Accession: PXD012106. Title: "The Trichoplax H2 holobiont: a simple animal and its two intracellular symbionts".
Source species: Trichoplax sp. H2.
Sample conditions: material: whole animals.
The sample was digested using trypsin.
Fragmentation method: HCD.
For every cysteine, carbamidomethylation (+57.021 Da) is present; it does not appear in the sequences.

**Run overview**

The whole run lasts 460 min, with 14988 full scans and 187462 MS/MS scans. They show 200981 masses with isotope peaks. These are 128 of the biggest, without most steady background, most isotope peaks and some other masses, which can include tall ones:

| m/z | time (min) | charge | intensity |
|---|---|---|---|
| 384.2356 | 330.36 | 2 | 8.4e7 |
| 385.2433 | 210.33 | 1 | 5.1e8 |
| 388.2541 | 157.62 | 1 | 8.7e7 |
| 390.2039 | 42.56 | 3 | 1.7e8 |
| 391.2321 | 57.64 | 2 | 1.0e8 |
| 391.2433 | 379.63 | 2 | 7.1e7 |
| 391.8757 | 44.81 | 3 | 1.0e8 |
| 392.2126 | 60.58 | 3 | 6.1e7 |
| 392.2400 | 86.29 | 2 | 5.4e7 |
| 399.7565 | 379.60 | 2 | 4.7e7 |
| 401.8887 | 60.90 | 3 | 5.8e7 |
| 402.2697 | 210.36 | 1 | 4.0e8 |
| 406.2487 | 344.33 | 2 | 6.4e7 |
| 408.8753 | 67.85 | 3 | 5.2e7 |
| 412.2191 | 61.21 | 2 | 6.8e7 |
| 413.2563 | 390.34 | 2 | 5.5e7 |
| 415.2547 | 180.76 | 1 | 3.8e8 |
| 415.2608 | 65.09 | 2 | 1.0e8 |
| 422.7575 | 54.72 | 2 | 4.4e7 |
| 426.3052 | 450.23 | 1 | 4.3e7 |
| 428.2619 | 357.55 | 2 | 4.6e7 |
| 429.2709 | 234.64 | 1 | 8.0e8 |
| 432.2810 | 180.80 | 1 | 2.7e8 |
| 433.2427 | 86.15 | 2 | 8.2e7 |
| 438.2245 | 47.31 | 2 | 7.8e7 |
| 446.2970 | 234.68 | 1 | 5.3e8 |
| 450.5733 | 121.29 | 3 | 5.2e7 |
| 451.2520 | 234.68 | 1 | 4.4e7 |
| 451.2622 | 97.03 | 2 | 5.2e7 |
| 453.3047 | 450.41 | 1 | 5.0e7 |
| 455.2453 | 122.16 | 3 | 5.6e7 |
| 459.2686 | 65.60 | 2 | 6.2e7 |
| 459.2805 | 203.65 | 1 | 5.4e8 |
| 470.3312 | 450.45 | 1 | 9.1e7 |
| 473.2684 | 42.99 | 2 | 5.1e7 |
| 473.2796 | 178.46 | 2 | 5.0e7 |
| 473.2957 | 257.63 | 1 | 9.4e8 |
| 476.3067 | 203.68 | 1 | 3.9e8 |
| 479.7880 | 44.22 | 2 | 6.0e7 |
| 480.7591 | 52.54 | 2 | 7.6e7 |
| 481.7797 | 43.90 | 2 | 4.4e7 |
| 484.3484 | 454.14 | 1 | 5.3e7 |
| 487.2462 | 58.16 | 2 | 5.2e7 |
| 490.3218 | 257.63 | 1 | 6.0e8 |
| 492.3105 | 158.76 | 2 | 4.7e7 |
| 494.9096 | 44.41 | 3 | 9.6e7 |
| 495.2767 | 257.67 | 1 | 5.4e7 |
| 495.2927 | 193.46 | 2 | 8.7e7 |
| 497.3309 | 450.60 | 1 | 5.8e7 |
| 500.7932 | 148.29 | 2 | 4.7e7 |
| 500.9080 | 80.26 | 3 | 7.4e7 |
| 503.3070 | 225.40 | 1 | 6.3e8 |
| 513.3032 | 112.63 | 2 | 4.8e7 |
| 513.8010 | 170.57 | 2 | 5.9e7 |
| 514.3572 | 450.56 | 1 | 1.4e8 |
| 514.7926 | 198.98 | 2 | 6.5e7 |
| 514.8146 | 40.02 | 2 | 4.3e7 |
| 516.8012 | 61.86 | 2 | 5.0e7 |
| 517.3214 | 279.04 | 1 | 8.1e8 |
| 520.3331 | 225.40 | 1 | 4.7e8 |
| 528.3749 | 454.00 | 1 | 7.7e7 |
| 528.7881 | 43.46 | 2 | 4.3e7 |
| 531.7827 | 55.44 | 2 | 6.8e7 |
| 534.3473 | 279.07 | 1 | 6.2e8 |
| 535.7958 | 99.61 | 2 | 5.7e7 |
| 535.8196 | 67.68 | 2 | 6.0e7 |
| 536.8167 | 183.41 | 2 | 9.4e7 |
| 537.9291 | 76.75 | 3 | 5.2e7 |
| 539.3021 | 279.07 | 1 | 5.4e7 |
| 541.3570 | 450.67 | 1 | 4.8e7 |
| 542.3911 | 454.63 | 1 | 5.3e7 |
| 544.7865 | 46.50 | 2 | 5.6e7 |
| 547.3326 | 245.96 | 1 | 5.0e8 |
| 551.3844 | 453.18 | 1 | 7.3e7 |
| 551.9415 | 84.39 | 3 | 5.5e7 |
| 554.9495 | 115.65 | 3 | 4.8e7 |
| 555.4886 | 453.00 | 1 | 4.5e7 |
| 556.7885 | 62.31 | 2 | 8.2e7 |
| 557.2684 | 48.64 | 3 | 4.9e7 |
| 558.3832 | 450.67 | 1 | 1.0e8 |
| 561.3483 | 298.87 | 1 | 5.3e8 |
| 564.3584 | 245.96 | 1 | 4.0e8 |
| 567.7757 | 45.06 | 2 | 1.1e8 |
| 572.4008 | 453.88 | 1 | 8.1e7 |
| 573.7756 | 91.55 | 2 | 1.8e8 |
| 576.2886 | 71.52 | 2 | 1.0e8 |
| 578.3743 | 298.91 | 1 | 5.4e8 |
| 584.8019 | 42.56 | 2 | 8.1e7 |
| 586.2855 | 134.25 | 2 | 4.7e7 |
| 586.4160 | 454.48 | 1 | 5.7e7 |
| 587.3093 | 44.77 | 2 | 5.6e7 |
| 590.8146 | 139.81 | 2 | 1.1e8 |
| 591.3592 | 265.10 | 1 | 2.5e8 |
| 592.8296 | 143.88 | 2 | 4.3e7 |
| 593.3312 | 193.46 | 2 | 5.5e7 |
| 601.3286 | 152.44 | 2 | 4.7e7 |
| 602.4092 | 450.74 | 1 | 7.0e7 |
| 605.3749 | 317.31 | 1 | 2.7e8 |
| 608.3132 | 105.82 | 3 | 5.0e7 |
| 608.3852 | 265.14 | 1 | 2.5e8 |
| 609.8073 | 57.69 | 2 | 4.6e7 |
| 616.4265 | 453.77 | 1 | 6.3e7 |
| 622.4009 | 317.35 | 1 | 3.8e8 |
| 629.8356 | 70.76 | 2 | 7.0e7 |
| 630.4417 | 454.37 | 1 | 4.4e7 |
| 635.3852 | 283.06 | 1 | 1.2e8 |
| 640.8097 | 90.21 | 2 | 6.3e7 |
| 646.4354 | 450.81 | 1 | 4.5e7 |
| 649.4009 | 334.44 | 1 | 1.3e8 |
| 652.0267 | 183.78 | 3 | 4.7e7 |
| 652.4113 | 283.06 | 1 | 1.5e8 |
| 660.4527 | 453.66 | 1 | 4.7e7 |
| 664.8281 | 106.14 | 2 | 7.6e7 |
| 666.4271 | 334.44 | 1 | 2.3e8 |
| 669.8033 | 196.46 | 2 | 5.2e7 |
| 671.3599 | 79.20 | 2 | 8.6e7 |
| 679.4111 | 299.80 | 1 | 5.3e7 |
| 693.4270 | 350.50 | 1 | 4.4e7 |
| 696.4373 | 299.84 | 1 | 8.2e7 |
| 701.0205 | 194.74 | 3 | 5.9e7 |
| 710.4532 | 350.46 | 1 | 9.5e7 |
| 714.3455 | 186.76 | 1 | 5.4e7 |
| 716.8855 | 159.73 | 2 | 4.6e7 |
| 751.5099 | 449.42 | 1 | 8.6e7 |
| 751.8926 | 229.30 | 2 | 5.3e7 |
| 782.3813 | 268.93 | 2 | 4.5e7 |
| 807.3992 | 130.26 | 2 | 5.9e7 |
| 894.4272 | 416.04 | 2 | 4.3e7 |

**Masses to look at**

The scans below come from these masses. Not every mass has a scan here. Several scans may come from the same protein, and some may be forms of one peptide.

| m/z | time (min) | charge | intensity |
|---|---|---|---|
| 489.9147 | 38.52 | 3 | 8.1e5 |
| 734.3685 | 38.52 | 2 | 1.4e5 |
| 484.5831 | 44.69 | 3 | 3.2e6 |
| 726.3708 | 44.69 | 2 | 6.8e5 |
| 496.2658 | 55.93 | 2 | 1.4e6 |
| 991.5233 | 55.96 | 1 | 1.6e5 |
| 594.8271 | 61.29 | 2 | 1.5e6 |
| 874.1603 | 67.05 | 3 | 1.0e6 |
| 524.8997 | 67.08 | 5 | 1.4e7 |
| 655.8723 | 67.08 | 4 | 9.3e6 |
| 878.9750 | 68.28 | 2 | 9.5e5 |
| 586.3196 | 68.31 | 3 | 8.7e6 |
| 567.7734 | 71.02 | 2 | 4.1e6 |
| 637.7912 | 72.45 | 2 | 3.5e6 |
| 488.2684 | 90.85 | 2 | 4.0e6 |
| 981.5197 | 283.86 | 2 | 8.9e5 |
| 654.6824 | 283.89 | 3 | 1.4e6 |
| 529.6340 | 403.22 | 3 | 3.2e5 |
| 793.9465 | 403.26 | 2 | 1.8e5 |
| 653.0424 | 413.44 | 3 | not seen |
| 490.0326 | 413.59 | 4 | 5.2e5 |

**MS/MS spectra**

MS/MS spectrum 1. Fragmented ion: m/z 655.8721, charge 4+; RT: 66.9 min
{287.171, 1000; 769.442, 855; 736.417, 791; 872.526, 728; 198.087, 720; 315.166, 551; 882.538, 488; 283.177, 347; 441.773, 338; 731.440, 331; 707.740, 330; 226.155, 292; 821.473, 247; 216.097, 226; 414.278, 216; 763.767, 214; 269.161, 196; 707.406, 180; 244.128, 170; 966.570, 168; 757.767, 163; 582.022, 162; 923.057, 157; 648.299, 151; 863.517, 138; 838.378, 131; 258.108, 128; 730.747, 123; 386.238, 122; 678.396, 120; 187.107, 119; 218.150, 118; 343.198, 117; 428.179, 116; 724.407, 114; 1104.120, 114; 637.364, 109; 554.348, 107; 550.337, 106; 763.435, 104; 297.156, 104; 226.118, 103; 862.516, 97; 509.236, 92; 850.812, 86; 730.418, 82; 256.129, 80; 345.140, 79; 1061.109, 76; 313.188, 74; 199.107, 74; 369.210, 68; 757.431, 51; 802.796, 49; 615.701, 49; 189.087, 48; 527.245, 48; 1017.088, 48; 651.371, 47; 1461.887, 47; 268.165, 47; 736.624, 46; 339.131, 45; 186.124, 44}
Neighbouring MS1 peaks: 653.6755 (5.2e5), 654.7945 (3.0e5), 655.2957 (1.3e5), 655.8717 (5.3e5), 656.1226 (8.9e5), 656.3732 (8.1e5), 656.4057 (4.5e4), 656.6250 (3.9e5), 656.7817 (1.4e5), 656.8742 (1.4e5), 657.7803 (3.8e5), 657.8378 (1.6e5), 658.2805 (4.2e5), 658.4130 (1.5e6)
Interpretation: ASGVVSSTSTPGKPAVSPKPAATKPVAK
Estimated probability: 0.90
Fragment matches:
ion	m/z
int(GK)	186.12
int(VS)	187.11
int(ST)	189.09
b3-H2O	198.09
int(TP)	199.11
b3	216.10
y2	218.15
int(SGV-H2O)	226.12
int(KP)	226.16
int(SGV)	244.13
int(TPG)	256.13
int(PAV)	268.17
int(PGK)	283.18
a4	287.17
b4-H2O	297.16
int(SPK)	313.19
b4	315.17
int(SGVV)	343.20
y4	414.28
y9++	441.77
int(PGKPAV)	550.34
y11++	554.35
y18+++	582.02
y19+++	615.70
p-H2O++++	651.37
y21+++	678.40
y22+++	707.41
y22+++ iso1	707.74
y15++	731.44
b24+++	736.42
y24+++	769.44
y26+++	821.47
y18-H2O++	863.52
y18++	872.53
y9	882.54
y19++	923.06
y20++	966.57
y21++	1017.09
b24++	1104.12
y15	1461.89

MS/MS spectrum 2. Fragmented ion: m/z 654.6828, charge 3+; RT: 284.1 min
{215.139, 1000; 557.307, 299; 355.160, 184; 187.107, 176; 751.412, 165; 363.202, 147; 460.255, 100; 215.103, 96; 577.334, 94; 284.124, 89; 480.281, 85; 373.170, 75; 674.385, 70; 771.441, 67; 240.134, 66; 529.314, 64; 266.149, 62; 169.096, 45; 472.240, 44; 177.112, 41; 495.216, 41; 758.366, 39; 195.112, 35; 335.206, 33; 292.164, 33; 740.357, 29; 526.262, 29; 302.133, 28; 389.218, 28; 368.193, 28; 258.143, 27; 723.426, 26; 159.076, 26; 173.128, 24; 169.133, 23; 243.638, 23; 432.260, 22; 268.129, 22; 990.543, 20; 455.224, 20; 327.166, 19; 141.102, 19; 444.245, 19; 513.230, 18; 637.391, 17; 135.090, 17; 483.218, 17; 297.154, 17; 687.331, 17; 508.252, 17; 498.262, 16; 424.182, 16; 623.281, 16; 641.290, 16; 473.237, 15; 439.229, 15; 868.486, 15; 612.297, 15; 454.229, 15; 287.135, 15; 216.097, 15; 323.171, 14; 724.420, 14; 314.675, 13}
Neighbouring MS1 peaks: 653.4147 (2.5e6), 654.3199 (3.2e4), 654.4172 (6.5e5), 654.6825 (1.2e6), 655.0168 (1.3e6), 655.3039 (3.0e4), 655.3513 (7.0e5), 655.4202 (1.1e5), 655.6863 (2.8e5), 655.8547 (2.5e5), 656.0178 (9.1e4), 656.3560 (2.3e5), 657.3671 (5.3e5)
Interpretation: DVSAVSAGAPAAPPPPPPPAPV
Estimated probability: 0.99
Fragment matches:
ion	m/z
int(AP-CO)	141.10
int(SA)	159.08
int(AP)	169.10
a2	187.11
int(PP)	195.11
b2	215.10
y2	215.14
int(SAG)	216.10
int(APA)	240.13
int(VSA)	258.14
int(APP)	266.15
b3-H2O	284.12
int(SAGA)	287.14
int(PPP)	292.16
int(AGAP)	297.15
b3	302.13
b4-H2O	355.16
int(APPP)	363.20
b4	373.17
int(PPPP)	389.22
a5	444.25
b5-H2O	454.23
int(PPPPA)	460.26
b5	472.24
y5	480.28
int(PPPPPA)	557.31
y6	577.33
b7-H2O	612.30
y7	674.39
b8	687.33
b9-H2O	740.36
b9	758.37
y8	771.44
y9	868.49

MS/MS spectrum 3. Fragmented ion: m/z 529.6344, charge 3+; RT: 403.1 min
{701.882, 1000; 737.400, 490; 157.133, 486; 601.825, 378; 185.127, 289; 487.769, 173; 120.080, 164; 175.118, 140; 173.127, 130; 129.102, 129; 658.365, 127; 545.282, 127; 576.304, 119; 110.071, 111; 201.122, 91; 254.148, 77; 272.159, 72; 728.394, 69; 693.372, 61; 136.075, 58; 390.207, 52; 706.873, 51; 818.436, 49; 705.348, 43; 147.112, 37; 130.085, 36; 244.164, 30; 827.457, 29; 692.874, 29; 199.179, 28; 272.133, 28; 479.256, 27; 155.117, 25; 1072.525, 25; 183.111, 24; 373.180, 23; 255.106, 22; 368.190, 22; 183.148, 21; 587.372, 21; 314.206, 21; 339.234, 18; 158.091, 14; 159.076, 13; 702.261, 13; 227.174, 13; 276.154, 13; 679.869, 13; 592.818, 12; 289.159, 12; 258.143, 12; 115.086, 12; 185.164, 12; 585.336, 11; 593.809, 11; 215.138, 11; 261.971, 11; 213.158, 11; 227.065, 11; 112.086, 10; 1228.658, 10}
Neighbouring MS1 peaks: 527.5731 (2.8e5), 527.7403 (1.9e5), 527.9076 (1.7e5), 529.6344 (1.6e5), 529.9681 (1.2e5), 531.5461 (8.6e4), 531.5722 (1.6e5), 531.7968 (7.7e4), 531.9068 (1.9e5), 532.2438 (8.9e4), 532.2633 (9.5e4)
Interpretation: LASLLDRLESVTNR
Estimated probability: 0.99
Fragment matches:
ion	m/z
imm R-NH3	112.09
a2	157.13
y1-NH3	158.09
int(AS)	159.08
int(SL-CO)	173.13
y1	175.12
int(SL-H2O)	183.11
b2	185.13
int(LL-CO)	199.18
int(SL)	201.12
int(LL)	227.17
a3	244.16
b3-H2O	254.15
y2-NH3	272.13
b3	272.16
y2	289.16
int(SLL)	314.21
y3-NH3	373.18
y3	390.21
y8-NH3++	479.26
y8++	487.77
y9++	545.28
y5	576.30
y10-H2O++	592.82
y10++	601.83
y11++	658.37
y12-H2O++	692.87
y12-NH3++	693.37
y12++	701.88
y6	705.35
y13-H2O++	728.39
y13++	737.40
y7	818.44
y9-NH3	1072.53

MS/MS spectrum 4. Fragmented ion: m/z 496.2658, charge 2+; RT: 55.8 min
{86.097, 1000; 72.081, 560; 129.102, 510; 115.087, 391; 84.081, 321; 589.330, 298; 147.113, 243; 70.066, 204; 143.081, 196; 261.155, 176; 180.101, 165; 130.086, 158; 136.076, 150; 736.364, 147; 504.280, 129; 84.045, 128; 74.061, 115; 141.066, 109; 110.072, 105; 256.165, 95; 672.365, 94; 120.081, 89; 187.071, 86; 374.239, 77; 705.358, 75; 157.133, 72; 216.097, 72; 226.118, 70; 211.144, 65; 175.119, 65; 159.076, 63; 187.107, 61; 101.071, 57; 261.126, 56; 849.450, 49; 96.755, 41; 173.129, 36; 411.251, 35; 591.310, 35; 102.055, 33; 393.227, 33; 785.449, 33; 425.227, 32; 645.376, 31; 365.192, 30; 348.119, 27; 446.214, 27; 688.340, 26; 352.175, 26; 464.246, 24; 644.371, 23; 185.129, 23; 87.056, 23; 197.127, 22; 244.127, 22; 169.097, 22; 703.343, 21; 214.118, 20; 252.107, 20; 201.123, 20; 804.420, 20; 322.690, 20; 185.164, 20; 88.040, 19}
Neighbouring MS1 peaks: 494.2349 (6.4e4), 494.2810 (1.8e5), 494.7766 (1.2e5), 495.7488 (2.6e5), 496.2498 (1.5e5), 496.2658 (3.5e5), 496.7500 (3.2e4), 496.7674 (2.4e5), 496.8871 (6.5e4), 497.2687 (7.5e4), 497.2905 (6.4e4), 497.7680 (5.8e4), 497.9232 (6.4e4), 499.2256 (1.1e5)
Interpretation: AALM(+15.99)SQLNK
Estimated probability: 0.99
Fragment matches:
ion	m/z
imm Q-NH3	84.05
imm K-NH3	84.08
imm L/I	86.10
imm N	87.06
imm Q	101.07
a2	115.09
y1-H2O	129.10
y1-NH3	130.09
b2	143.08
y1	147.11
int(AL-CO)	157.13
int(AL)	185.13
int(SQ)	216.10
y2-NH3	244.13
b3	256.17
int(LM(+15.99))	261.13
y2	261.16
y3	374.24
y7-CH4SO++	393.23
y7++	425.23
y5	589.33
y6-CH4SO	672.37
y6	736.36
y7-CH4SO	785.45
y7	849.45

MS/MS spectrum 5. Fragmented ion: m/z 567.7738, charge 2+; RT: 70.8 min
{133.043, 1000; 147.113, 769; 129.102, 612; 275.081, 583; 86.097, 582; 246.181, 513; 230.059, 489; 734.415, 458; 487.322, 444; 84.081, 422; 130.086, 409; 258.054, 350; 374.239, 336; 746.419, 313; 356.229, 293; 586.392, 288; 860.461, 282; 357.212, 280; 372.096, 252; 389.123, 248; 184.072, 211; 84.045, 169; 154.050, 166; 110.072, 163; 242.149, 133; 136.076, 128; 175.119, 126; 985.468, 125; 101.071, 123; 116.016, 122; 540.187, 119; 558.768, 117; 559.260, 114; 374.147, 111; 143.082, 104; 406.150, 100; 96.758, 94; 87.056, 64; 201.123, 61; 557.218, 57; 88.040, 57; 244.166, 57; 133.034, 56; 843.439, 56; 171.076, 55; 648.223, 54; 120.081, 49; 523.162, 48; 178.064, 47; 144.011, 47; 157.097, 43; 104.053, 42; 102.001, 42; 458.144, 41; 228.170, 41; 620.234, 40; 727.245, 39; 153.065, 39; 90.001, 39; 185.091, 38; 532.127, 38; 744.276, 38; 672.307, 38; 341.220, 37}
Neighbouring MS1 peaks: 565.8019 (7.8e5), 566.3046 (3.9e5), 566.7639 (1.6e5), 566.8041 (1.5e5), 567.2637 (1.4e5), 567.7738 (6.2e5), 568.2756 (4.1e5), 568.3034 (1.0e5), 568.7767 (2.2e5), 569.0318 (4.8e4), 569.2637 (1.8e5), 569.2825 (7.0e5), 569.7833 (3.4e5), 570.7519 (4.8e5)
Interpretation: CNNCVIQVK
Estimated probability: 0.99
Fragment matches:
ion	m/z
imm Q-NH3	84.05
imm K-NH3	84.08
imm L/I	86.10
imm N	87.06
imm Q	101.07
y1-H2O	129.10
y1-NH3	130.09
a1	133.04
y1	147.11
y2-H2O	228.17
int(IQ)	242.15
y4++	244.17
y2	246.18
b2-NH3	258.05
b2	275.08
int(VIQ)	341.22
y3-H2O	356.23
y3-NH3	357.21
b3-NH3	372.10
int(NCV)	374.15
y3	374.24
b3	389.12
y4	487.32
b4-NH3	532.13
p-H2O++	558.77
p-NH3++	559.26
y5	586.39
b5	648.22
b6-NH3	744.28
y6	746.42
y7-NH3	843.44
y7	860.46

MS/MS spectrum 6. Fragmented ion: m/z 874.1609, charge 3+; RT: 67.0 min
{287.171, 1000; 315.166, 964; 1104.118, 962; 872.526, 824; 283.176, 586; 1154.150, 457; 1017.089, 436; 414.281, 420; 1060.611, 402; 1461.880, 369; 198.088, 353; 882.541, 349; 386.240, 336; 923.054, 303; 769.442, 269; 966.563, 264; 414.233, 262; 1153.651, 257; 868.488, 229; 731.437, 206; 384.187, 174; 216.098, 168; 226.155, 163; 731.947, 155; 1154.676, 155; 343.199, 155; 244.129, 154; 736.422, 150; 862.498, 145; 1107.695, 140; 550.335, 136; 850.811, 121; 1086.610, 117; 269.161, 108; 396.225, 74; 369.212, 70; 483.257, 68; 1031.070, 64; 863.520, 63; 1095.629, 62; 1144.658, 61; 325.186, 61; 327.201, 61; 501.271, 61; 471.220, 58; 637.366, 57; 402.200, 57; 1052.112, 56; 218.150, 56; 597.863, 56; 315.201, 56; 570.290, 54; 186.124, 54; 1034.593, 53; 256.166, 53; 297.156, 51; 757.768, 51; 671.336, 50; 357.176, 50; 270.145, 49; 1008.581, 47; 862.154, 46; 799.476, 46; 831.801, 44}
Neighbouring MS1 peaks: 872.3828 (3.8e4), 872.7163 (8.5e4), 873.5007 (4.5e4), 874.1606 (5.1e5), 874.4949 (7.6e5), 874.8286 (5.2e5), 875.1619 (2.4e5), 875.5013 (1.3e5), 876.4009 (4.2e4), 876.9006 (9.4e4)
The same neutral mass as scan 1, in a different charge state and at about the same time. The peaks in common include scan 1's y2, y9, y15, y15++, y18++, y19++, y20++ and y21++.
Interpretation: ASGVVSSTSTPGKPAVSPKPAATKPVAK
Estimated probability: 0.99
Fragment matches:
ion	m/z
int(GK)	186.12
b3-H2O	198.09
b3	216.10
y2	218.15
int(KP)	226.16
int(SGV)	244.13
int(GVV)	256.17
int(PGK)	283.18
a4	287.17
b4-H2O	297.16
b4	315.17
int(TKP)	327.20
int(SGVV)	343.20
a5	386.24
b5-H2O	396.23
b5	414.23
b6-H2O	483.26
b6	501.27
int(PGKPAV)	550.34
b7-H2O	570.29
y12++	597.86
b8-H2O	671.34
y15++	731.44
y18-H2O++	863.52
p-NH3+++	868.49
y18++	872.53
y9	882.54
y19++	923.05
y20++	966.56
y21-NH3++	1008.58
y21++	1017.09
y22++	1060.61
b24++	1104.12
y11	1107.70
y24-H2O++	1144.66
y24++	1153.65
y24++ iso1	1154.15
y15	1461.88

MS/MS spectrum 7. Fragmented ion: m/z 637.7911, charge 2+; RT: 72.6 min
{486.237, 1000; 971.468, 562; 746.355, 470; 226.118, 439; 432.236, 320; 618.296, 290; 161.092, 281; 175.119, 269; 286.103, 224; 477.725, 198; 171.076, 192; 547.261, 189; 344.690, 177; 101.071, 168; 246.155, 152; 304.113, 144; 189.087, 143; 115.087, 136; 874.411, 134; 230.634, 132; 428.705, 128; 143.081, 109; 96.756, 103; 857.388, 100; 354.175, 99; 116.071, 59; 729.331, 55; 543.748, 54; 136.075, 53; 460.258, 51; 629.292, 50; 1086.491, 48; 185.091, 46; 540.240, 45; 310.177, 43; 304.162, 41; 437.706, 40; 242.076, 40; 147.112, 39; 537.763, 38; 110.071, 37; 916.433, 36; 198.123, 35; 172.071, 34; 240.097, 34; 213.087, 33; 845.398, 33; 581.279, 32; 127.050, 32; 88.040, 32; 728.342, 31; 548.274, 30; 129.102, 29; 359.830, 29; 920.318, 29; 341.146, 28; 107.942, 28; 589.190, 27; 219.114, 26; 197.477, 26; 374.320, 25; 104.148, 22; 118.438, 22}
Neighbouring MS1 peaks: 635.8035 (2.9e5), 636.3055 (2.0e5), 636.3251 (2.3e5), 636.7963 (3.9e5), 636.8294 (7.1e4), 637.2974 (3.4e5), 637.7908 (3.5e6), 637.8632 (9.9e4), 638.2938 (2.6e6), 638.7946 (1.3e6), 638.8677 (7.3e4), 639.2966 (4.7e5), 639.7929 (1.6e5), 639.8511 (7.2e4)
Interpretation: TSDPQQADWAR
Estimated probability: 0.99
Fragment matches:
ion	m/z
imm D	88.04
imm Q	101.07
a2	161.09
b2-H2O	171.08
y1	175.12
int(DP-CO)	185.09
b2	189.09
int(PQ-CO)	198.12
int(DP)	213.09
int(PQ)	226.12
y2	246.16
b3-H2O	286.10
b3	304.11
int(DPQ)	341.15
int(PQQ)	354.18
y7-H2O++	428.71
y3	432.24
y7++	437.71
y8-NH3++	477.73
y8++	486.24
int(PQQAD)	540.24
y9++	543.75
y4	547.26
y5	618.30
y6-H2O	728.34
y6-NH3	729.33
y6	746.36
y7-NH3	857.39
y7	874.41
y8	971.47
y9	1086.49

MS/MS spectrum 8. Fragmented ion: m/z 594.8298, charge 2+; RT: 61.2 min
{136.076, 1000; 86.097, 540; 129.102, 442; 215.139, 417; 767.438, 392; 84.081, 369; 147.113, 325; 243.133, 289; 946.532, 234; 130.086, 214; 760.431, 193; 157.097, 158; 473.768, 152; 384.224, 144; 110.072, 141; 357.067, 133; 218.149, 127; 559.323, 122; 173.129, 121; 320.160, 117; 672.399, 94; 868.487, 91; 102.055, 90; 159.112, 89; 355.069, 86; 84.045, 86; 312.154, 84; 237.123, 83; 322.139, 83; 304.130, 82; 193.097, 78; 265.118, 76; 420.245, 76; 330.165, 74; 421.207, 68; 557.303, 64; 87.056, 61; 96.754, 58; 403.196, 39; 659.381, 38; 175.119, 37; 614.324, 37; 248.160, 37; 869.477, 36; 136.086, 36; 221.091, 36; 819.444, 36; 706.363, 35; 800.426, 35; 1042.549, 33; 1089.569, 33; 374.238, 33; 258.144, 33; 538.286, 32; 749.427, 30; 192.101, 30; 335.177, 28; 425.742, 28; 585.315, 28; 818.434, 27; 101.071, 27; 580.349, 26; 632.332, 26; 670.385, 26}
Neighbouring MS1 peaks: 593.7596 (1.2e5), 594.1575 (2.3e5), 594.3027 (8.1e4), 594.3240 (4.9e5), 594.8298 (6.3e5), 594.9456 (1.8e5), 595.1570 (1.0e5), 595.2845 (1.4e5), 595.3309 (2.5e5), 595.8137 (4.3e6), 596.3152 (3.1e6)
Interpretation: LESVTNRLEK
Estimated probability: 0.85
Fragment matches:
ion	m/z
imm E-H2O	84.05
imm K-NH3	84.08
imm L/I	86.10
imm N	87.06
imm E	102.06
y1-H2O	129.10
y1-NH3	130.09
y1	147.11
a2	215.14
b2	243.13
y2-H2O	258.14
b3-H2O	312.15
b3	330.17
y8++	473.77
y9++	538.29
y5	659.38
y6	760.43
b7	800.43
y8	946.53
b9	1042.55

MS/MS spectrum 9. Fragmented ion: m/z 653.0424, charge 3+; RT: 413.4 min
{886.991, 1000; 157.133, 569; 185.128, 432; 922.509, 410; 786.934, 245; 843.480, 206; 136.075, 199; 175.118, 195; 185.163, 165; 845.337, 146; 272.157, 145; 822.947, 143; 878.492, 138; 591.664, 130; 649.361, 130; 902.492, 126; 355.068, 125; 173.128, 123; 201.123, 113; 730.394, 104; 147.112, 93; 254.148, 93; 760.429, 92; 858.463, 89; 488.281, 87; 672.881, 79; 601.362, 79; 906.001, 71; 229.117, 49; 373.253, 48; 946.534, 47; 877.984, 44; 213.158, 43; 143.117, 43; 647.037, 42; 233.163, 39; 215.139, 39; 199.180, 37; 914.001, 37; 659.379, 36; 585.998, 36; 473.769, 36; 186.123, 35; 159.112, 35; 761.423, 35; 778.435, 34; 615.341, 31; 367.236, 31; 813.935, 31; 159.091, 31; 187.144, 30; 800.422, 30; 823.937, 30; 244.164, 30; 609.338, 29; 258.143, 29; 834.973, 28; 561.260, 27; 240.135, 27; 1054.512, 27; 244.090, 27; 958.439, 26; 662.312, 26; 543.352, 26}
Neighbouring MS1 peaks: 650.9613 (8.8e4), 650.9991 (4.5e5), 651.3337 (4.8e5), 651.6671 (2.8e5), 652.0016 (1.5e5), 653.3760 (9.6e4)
Compared with scan 3, this peptide measures about 370.22 Da heavier. Shared peaks include that scan's b2 and b3. Moved by the same mass, divided by the ion's charge: that scan's y2 to 659.38 (y5 here), y3 to 760.43 (y6 here), y5 to 946.53 (y8 here), y8++ to 672.88 (y11++ here), y9++ to 730.39 (y12++ here).
Interpretation: LASLLDRLESVTNRLEK
Estimated probability: 0.99
Fragment matches:
ion	m/z
y1	147.11
a2	157.13
int(SL-CO)	173.13
b2	185.13
int(SL)	201.12
int(LD)	229.12
a3	244.16
b3-H2O	254.15
y2-H2O	258.14
b3	272.16
b4-H2O	367.24
y8++	473.77
y15+++	591.66
y16+++	615.34
p-H2O+++	647.04
y5	659.38
y11++	672.88
y12++	730.39
y6	760.43
y13++	786.93
y14-NH3++	834.97
y14++	843.48
y15-H2O++	877.98
y15++	886.99
b16++	906.00
y16-NH3++	914.00
y16++	922.51
y8	946.53

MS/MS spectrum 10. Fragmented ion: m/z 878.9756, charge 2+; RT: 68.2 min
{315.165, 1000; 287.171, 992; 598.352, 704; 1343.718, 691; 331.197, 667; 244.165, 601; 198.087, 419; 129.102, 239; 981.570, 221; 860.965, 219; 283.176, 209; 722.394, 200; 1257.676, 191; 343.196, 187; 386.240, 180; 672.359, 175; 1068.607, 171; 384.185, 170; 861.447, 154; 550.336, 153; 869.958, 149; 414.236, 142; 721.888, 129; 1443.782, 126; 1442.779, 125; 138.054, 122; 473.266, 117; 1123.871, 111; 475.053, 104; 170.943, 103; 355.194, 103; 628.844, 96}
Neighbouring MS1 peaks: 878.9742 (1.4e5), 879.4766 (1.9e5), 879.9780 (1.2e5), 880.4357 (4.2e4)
Relative to scan 6, this peptide measures about 863.52 Da lighter. The peaks in common include that scan's b4 and b5. Moved by the same mass, divided by the ion's charge: that scan's y11 to 244.17 (y2 here), y15 to 598.35 (y6 here), y22++ to 628.84 (y13++ here), y24++ to 721.89 (y15++ here).
Interpretation: ASGVVSSTSTPGKPAVSPK
Estimated probability: 0.90
Fragment matches:
ion	m/z
y1-H2O	129.10
b3-H2O	198.09
y2	244.17
int(PGK)	283.18
a4	287.17
b4	315.17
y3	331.20
int(SGVV)	343.20
int(PAVS)	355.19
a5	386.24
b5	414.24
int(PGKPAV)	550.34
y6	598.35
y13++	628.84
y14++	672.36
y15++	721.89
y15++ iso1	722.39
y10	981.57
y11	1068.61
y14	1343.72
y15	1442.78
y15 iso1	1443.78

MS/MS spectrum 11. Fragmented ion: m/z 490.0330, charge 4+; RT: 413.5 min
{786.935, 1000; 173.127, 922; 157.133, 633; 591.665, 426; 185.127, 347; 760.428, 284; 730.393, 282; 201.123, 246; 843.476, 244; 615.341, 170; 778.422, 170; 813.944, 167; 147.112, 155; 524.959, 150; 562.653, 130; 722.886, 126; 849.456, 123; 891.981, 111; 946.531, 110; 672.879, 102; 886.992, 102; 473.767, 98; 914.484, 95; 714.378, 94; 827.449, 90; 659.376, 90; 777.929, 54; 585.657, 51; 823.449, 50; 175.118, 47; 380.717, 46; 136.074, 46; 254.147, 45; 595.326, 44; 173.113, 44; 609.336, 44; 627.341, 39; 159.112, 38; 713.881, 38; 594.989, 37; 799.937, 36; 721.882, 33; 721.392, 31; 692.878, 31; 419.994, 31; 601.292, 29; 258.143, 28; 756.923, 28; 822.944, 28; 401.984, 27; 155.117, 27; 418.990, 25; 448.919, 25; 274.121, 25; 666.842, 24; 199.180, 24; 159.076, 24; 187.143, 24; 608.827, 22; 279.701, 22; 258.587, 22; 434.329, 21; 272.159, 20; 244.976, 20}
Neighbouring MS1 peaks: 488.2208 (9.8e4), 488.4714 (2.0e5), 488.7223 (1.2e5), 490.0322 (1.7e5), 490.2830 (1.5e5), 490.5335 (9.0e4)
The same neutral mass as scan 9, in a different charge state and at about the same time. Shared peaks include scan 9's y8++, y11++, y12++, y13++, y14++, y15++, y15+++ and y16+++.
Interpretation: LASLLDRLESVTNRLEK
Estimated probability: 0.99
Fragment matches:
ion	m/z
y1	147.11
a2	157.13
int(AS)	159.08
int(SL-CO)	173.13
b2	185.13
int(SL)	201.12
y6+++	254.15
y2-H2O	258.14
b3	272.16
y6++	380.72
y11+++	448.92
y8++	473.77
y13+++	524.96
y14+++	562.65
y15+++	591.67
y16+++	615.34
y5	659.38
y11++	672.88
y12-H2O++	721.39
y12-NH3++	721.88
y12++	730.39
y6	760.43
y13-H2O++	777.93
y13-NH3++	778.42
y13++	786.94
y14++	843.48
y15++	886.99
y8	946.53

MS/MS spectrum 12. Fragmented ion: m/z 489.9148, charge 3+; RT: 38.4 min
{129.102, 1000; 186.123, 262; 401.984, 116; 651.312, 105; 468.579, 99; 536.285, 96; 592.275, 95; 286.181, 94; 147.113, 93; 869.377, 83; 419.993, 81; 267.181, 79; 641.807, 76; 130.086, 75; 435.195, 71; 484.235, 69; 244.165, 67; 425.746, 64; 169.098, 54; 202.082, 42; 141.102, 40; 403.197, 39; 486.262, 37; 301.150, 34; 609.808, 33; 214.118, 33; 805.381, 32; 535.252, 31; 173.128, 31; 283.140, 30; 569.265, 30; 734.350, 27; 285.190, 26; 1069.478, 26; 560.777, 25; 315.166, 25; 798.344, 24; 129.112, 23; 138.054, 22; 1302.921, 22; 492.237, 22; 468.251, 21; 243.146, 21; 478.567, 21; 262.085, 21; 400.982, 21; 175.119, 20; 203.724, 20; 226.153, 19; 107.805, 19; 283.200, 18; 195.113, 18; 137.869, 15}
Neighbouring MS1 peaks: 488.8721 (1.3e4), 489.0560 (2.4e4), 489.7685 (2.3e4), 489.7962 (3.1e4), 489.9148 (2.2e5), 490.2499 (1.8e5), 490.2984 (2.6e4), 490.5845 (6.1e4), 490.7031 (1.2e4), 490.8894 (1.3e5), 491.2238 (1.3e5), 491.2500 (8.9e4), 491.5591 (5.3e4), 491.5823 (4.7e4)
Interpretation: GKVNSIAM(+15.99)DTCKK
Estimated probability: 0.99
Fragment matches:
ion	m/z
y1-H2O	129.10
y1-NH3	130.09
y1	147.11
b2-NH3	169.10
b2	186.12
b3-H2O	267.18
int(VNS-H2O)	283.14
b3	285.19
int(VNS)	301.15
int(NSI)	315.17
y7-CH4SO++	403.20
y7++	435.20
b5-H2O	468.25
p-CH4SO+++	468.58
p-NH3+++	484.24
b5	486.26
y9++	535.25
y4	536.29
y10++	592.28
y11-CH4SO++	609.81
y11++	641.81
y5	651.31
y6-CH4SO	734.35
y6	798.34
y7-CH4SO	805.38
y7	869.38

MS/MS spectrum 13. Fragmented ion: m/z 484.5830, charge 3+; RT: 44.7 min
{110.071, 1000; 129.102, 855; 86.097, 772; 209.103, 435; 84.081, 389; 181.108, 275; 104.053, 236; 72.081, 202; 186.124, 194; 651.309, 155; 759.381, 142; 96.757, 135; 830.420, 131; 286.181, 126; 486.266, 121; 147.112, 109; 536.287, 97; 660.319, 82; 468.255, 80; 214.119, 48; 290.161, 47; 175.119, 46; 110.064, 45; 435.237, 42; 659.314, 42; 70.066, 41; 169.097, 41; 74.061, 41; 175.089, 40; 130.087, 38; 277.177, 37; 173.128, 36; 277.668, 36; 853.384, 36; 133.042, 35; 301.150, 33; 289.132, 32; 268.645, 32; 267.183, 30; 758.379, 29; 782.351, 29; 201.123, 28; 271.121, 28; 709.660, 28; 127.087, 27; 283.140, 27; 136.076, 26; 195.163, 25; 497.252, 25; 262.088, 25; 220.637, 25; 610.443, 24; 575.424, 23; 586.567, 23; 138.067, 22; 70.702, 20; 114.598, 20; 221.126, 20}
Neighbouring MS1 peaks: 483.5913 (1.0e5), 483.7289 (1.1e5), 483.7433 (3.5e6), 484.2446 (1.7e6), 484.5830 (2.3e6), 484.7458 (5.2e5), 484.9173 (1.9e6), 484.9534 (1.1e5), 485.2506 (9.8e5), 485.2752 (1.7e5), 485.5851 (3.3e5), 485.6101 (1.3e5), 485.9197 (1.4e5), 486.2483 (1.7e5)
Compared with scan 12, the neutral mass is about 16.00 Da lighter. Recurring here: scan 12's b2, b5, y1, y4 and y5. Shifted by that mass: that scan's y6 to 782.35, y7 to 853.38.
Interpretation: GKVNSIAMDTCKK
Estimated probability: 0.99
Fragment matches:
ion	m/z
imm V	72.08
y1++	74.06
imm K-NH3	84.08
imm L/I	86.10
imm M	104.05
y1-H2O	129.10
y1-NH3	130.09
imm C(cam)	133.04
y1	147.11
b2-NH3	169.10
b2	186.12
b3-H2O	267.18
y4++	268.65
int(VNS-H2O)	283.14
int(VNS)	301.15
y3	435.24
b5-H2O	468.26
b5	486.27
y4	536.29
y5	651.31
y6	782.35
y7	853.38

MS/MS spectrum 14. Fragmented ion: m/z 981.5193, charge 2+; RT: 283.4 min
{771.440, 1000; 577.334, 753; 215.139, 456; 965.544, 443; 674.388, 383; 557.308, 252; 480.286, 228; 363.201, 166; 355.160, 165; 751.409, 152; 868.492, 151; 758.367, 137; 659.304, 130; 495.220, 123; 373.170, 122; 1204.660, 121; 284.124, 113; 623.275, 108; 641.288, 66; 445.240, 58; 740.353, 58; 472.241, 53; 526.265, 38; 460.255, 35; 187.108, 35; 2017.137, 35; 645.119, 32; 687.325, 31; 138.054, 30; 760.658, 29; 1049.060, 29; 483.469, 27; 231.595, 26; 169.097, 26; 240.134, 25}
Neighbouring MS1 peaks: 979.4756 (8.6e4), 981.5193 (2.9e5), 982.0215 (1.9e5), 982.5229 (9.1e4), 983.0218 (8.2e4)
The same neutral mass as scan 2, in a different charge state. Shared peaks include scan 2's b8, b9, y2, y5, y6, y7, y8 and y9.
Interpretation: DVSAVSAGAPAAPPPPPPPAPV
Estimated probability: 0.99
Fragment matches:
ion	m/z
int(AP)	169.10
a2	187.11
y2	215.14
int(APA)	240.13
b3-H2O	284.12
b4-H2O	355.16
int(APPP)	363.20
b4	373.17
int(PPPPA)	460.26
b5	472.24
y5	480.29
int(PPPPPA)	557.31
y6	577.33
y7	674.39
b8	687.33
b9-H2O	740.35
b9	758.37
y8	771.44
y9	868.49
y10	965.54
y13	1204.66

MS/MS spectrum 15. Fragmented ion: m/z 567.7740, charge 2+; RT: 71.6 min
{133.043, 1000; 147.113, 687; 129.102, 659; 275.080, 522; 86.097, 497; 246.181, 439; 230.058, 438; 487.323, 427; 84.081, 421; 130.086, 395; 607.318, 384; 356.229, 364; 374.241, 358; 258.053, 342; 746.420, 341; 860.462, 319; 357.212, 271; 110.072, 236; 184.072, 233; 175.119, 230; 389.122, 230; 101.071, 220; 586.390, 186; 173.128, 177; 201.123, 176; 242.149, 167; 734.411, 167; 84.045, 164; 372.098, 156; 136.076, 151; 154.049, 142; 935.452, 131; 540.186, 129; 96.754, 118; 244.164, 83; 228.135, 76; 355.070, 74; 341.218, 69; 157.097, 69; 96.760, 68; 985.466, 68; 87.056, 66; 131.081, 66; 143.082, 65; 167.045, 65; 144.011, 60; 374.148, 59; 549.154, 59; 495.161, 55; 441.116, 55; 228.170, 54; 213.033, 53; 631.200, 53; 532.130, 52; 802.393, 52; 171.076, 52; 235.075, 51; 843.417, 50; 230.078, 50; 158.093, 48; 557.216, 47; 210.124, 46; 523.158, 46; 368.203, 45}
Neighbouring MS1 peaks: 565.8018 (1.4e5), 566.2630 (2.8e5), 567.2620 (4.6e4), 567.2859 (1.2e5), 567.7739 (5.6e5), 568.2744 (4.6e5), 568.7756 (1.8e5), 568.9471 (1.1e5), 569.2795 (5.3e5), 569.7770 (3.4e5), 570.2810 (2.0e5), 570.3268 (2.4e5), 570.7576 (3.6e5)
Same precursor as scan 5. Recurring here: scan 5's y1, y2, y3, y4, y4++, y5, y6 and y7.
Interpretation: CNNCVIQVK
Estimated probability: 0.99
Fragment matches:
ion	m/z
imm Q-NH3	84.05
imm K-NH3	84.08
imm L/I	86.10
imm N	87.06
imm Q	101.07
y1-H2O	129.10
y1-NH3	130.09
a1	133.04
y1	147.11
int(QV)	228.14
y2-H2O	228.17
int(IQ)	242.15
y4++	244.16
y2	246.18
b2-NH3	258.05
b2	275.08
int(VIQ)	341.22
y3-H2O	356.23
y3-NH3	357.21
b3-NH3	372.10
int(NCV)	374.15
y3	374.24
b3	389.12
y4	487.32
b4-NH3	532.13
b4	549.15
y5	586.39
b5-NH3	631.20
y6	746.42
y7	860.46

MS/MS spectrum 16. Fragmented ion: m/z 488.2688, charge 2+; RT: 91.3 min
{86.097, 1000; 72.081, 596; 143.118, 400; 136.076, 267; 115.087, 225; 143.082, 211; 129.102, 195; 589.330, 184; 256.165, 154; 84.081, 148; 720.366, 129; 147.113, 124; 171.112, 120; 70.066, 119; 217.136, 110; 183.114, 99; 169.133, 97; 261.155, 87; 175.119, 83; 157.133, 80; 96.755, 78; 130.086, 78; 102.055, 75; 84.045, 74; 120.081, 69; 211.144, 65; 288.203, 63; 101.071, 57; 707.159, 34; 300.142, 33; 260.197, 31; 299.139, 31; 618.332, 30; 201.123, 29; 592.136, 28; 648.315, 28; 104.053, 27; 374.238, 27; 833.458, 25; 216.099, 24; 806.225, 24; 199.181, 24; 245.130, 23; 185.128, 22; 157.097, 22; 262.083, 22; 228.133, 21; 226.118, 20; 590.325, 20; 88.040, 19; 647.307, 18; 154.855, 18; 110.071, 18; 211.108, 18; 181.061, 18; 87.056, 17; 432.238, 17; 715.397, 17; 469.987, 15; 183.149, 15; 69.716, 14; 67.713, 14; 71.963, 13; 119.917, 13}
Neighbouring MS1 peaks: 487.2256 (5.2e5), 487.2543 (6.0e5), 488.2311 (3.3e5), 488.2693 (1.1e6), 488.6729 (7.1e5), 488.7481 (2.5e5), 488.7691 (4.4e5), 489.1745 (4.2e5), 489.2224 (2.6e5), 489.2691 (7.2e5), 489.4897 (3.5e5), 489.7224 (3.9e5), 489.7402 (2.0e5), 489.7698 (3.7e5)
Compared with scan 4, the neutral mass is about 15.99 Da lighter. The peaks in common include scan 4's b2, b3, y1, y2, y3 and y5. Shifted by that mass: scan 4's y6 to 720.37, y7 to 833.46.
Interpretation: AALMSQLNK
Estimated probability: 0.99
Fragment matches:
ion	m/z
imm Q-NH3	84.05
imm K-NH3	84.08
imm L/I	86.10
imm N	87.06
imm Q	101.07
imm M	104.05
a2	115.09
y1-H2O	129.10
y1-NH3	130.09
b2	143.08
y1	147.11
b3	256.17
y2	261.16
y3	374.24
y5	589.33
y6	720.37
y7	833.46

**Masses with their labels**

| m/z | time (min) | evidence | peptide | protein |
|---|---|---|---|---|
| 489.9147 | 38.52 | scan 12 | GKVNSIAM(+15.99)DTCKK | C-CAP/cofactor C-like domain-containing protein (B3S128) |
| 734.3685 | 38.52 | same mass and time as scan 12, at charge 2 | GKVNSIAM(+15.99)DTCKK | C-CAP/cofactor C-like domain-containing protein (B3S128) |
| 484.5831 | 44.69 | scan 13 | GKVNSIAMDTCKK | C-CAP/cofactor C-like domain-containing protein (B3S128) |
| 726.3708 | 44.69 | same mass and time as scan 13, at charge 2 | GKVNSIAMDTCKK | C-CAP/cofactor C-like domain-containing protein (B3S128) |
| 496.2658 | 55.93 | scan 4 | AALM(+15.99)SQLNK | C-CAP/cofactor C-like domain-containing protein (B3S128) |
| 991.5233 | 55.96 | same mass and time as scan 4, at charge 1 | AALM(+15.99)SQLNK | C-CAP/cofactor C-like domain-containing protein (B3S128) |
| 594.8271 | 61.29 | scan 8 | LESVTNRLEK | C-CAP/cofactor C-like domain-containing protein (B3S128) |
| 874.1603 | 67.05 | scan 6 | ASGVVSSTSTPGKPAVSPKPAATKPVAK | C-CAP/cofactor C-like domain-containing protein (B3S128) |
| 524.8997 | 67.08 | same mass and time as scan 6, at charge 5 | ASGVVSSTSTPGKPAVSPKPAATKPVAK | C-CAP/cofactor C-like domain-containing protein (B3S128) |
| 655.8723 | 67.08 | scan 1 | ASGVVSSTSTPGKPAVSPKPAATKPVAK | C-CAP/cofactor C-like domain-containing protein (B3S128) |
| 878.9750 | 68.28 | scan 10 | ASGVVSSTSTPGKPAVSPK | C-CAP/cofactor C-like domain-containing protein (B3S128) |
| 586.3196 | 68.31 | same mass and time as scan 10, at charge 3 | ASGVVSSTSTPGKPAVSPK | C-CAP/cofactor C-like domain-containing protein (B3S128) |
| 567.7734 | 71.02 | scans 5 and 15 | CNNCVIQVK | C-CAP/cofactor C-like domain-containing protein (B3S128) |
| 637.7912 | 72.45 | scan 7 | TSDPQQADWAR | C-CAP/cofactor C-like domain-containing protein (B3S128) |
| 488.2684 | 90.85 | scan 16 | AALMSQLNK | C-CAP/cofactor C-like domain-containing protein (B3S128) |
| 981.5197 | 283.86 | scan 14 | DVSAVSAGAPAAPPPPPPPAPV | C-CAP/cofactor C-like domain-containing protein (B3S128) |
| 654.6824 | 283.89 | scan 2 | DVSAVSAGAPAAPPPPPPPAPV | C-CAP/cofactor C-like domain-containing protein (B3S128) |
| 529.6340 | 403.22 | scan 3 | LASLLDRLESVTNR | C-CAP/cofactor C-like domain-containing protein (B3S128) |
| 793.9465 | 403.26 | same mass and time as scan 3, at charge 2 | LASLLDRLESVTNR | C-CAP/cofactor C-like domain-containing protein (B3S128) |
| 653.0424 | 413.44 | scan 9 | LASLLDRLESVTNRLEK | C-CAP/cofactor C-like domain-containing protein (B3S128) |
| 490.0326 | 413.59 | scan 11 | LASLLDRLESVTNRLEK | C-CAP/cofactor C-like domain-containing protein (B3S128) |

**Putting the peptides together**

- Scans 1, 2, 3, 4, 5, 6, 7, 8, 9, 10, 11, 12, 13, 14, 15 and 16: 10 peptides of C-CAP/cofactor C-like domain-containing protein (TRIADDRAFT_63338, B3S128, Trichoplax adhaerens). These scans cover residues 7-23, 147-157, 186-207, 220-228, 253-280 and 319-340 of its 441 residues.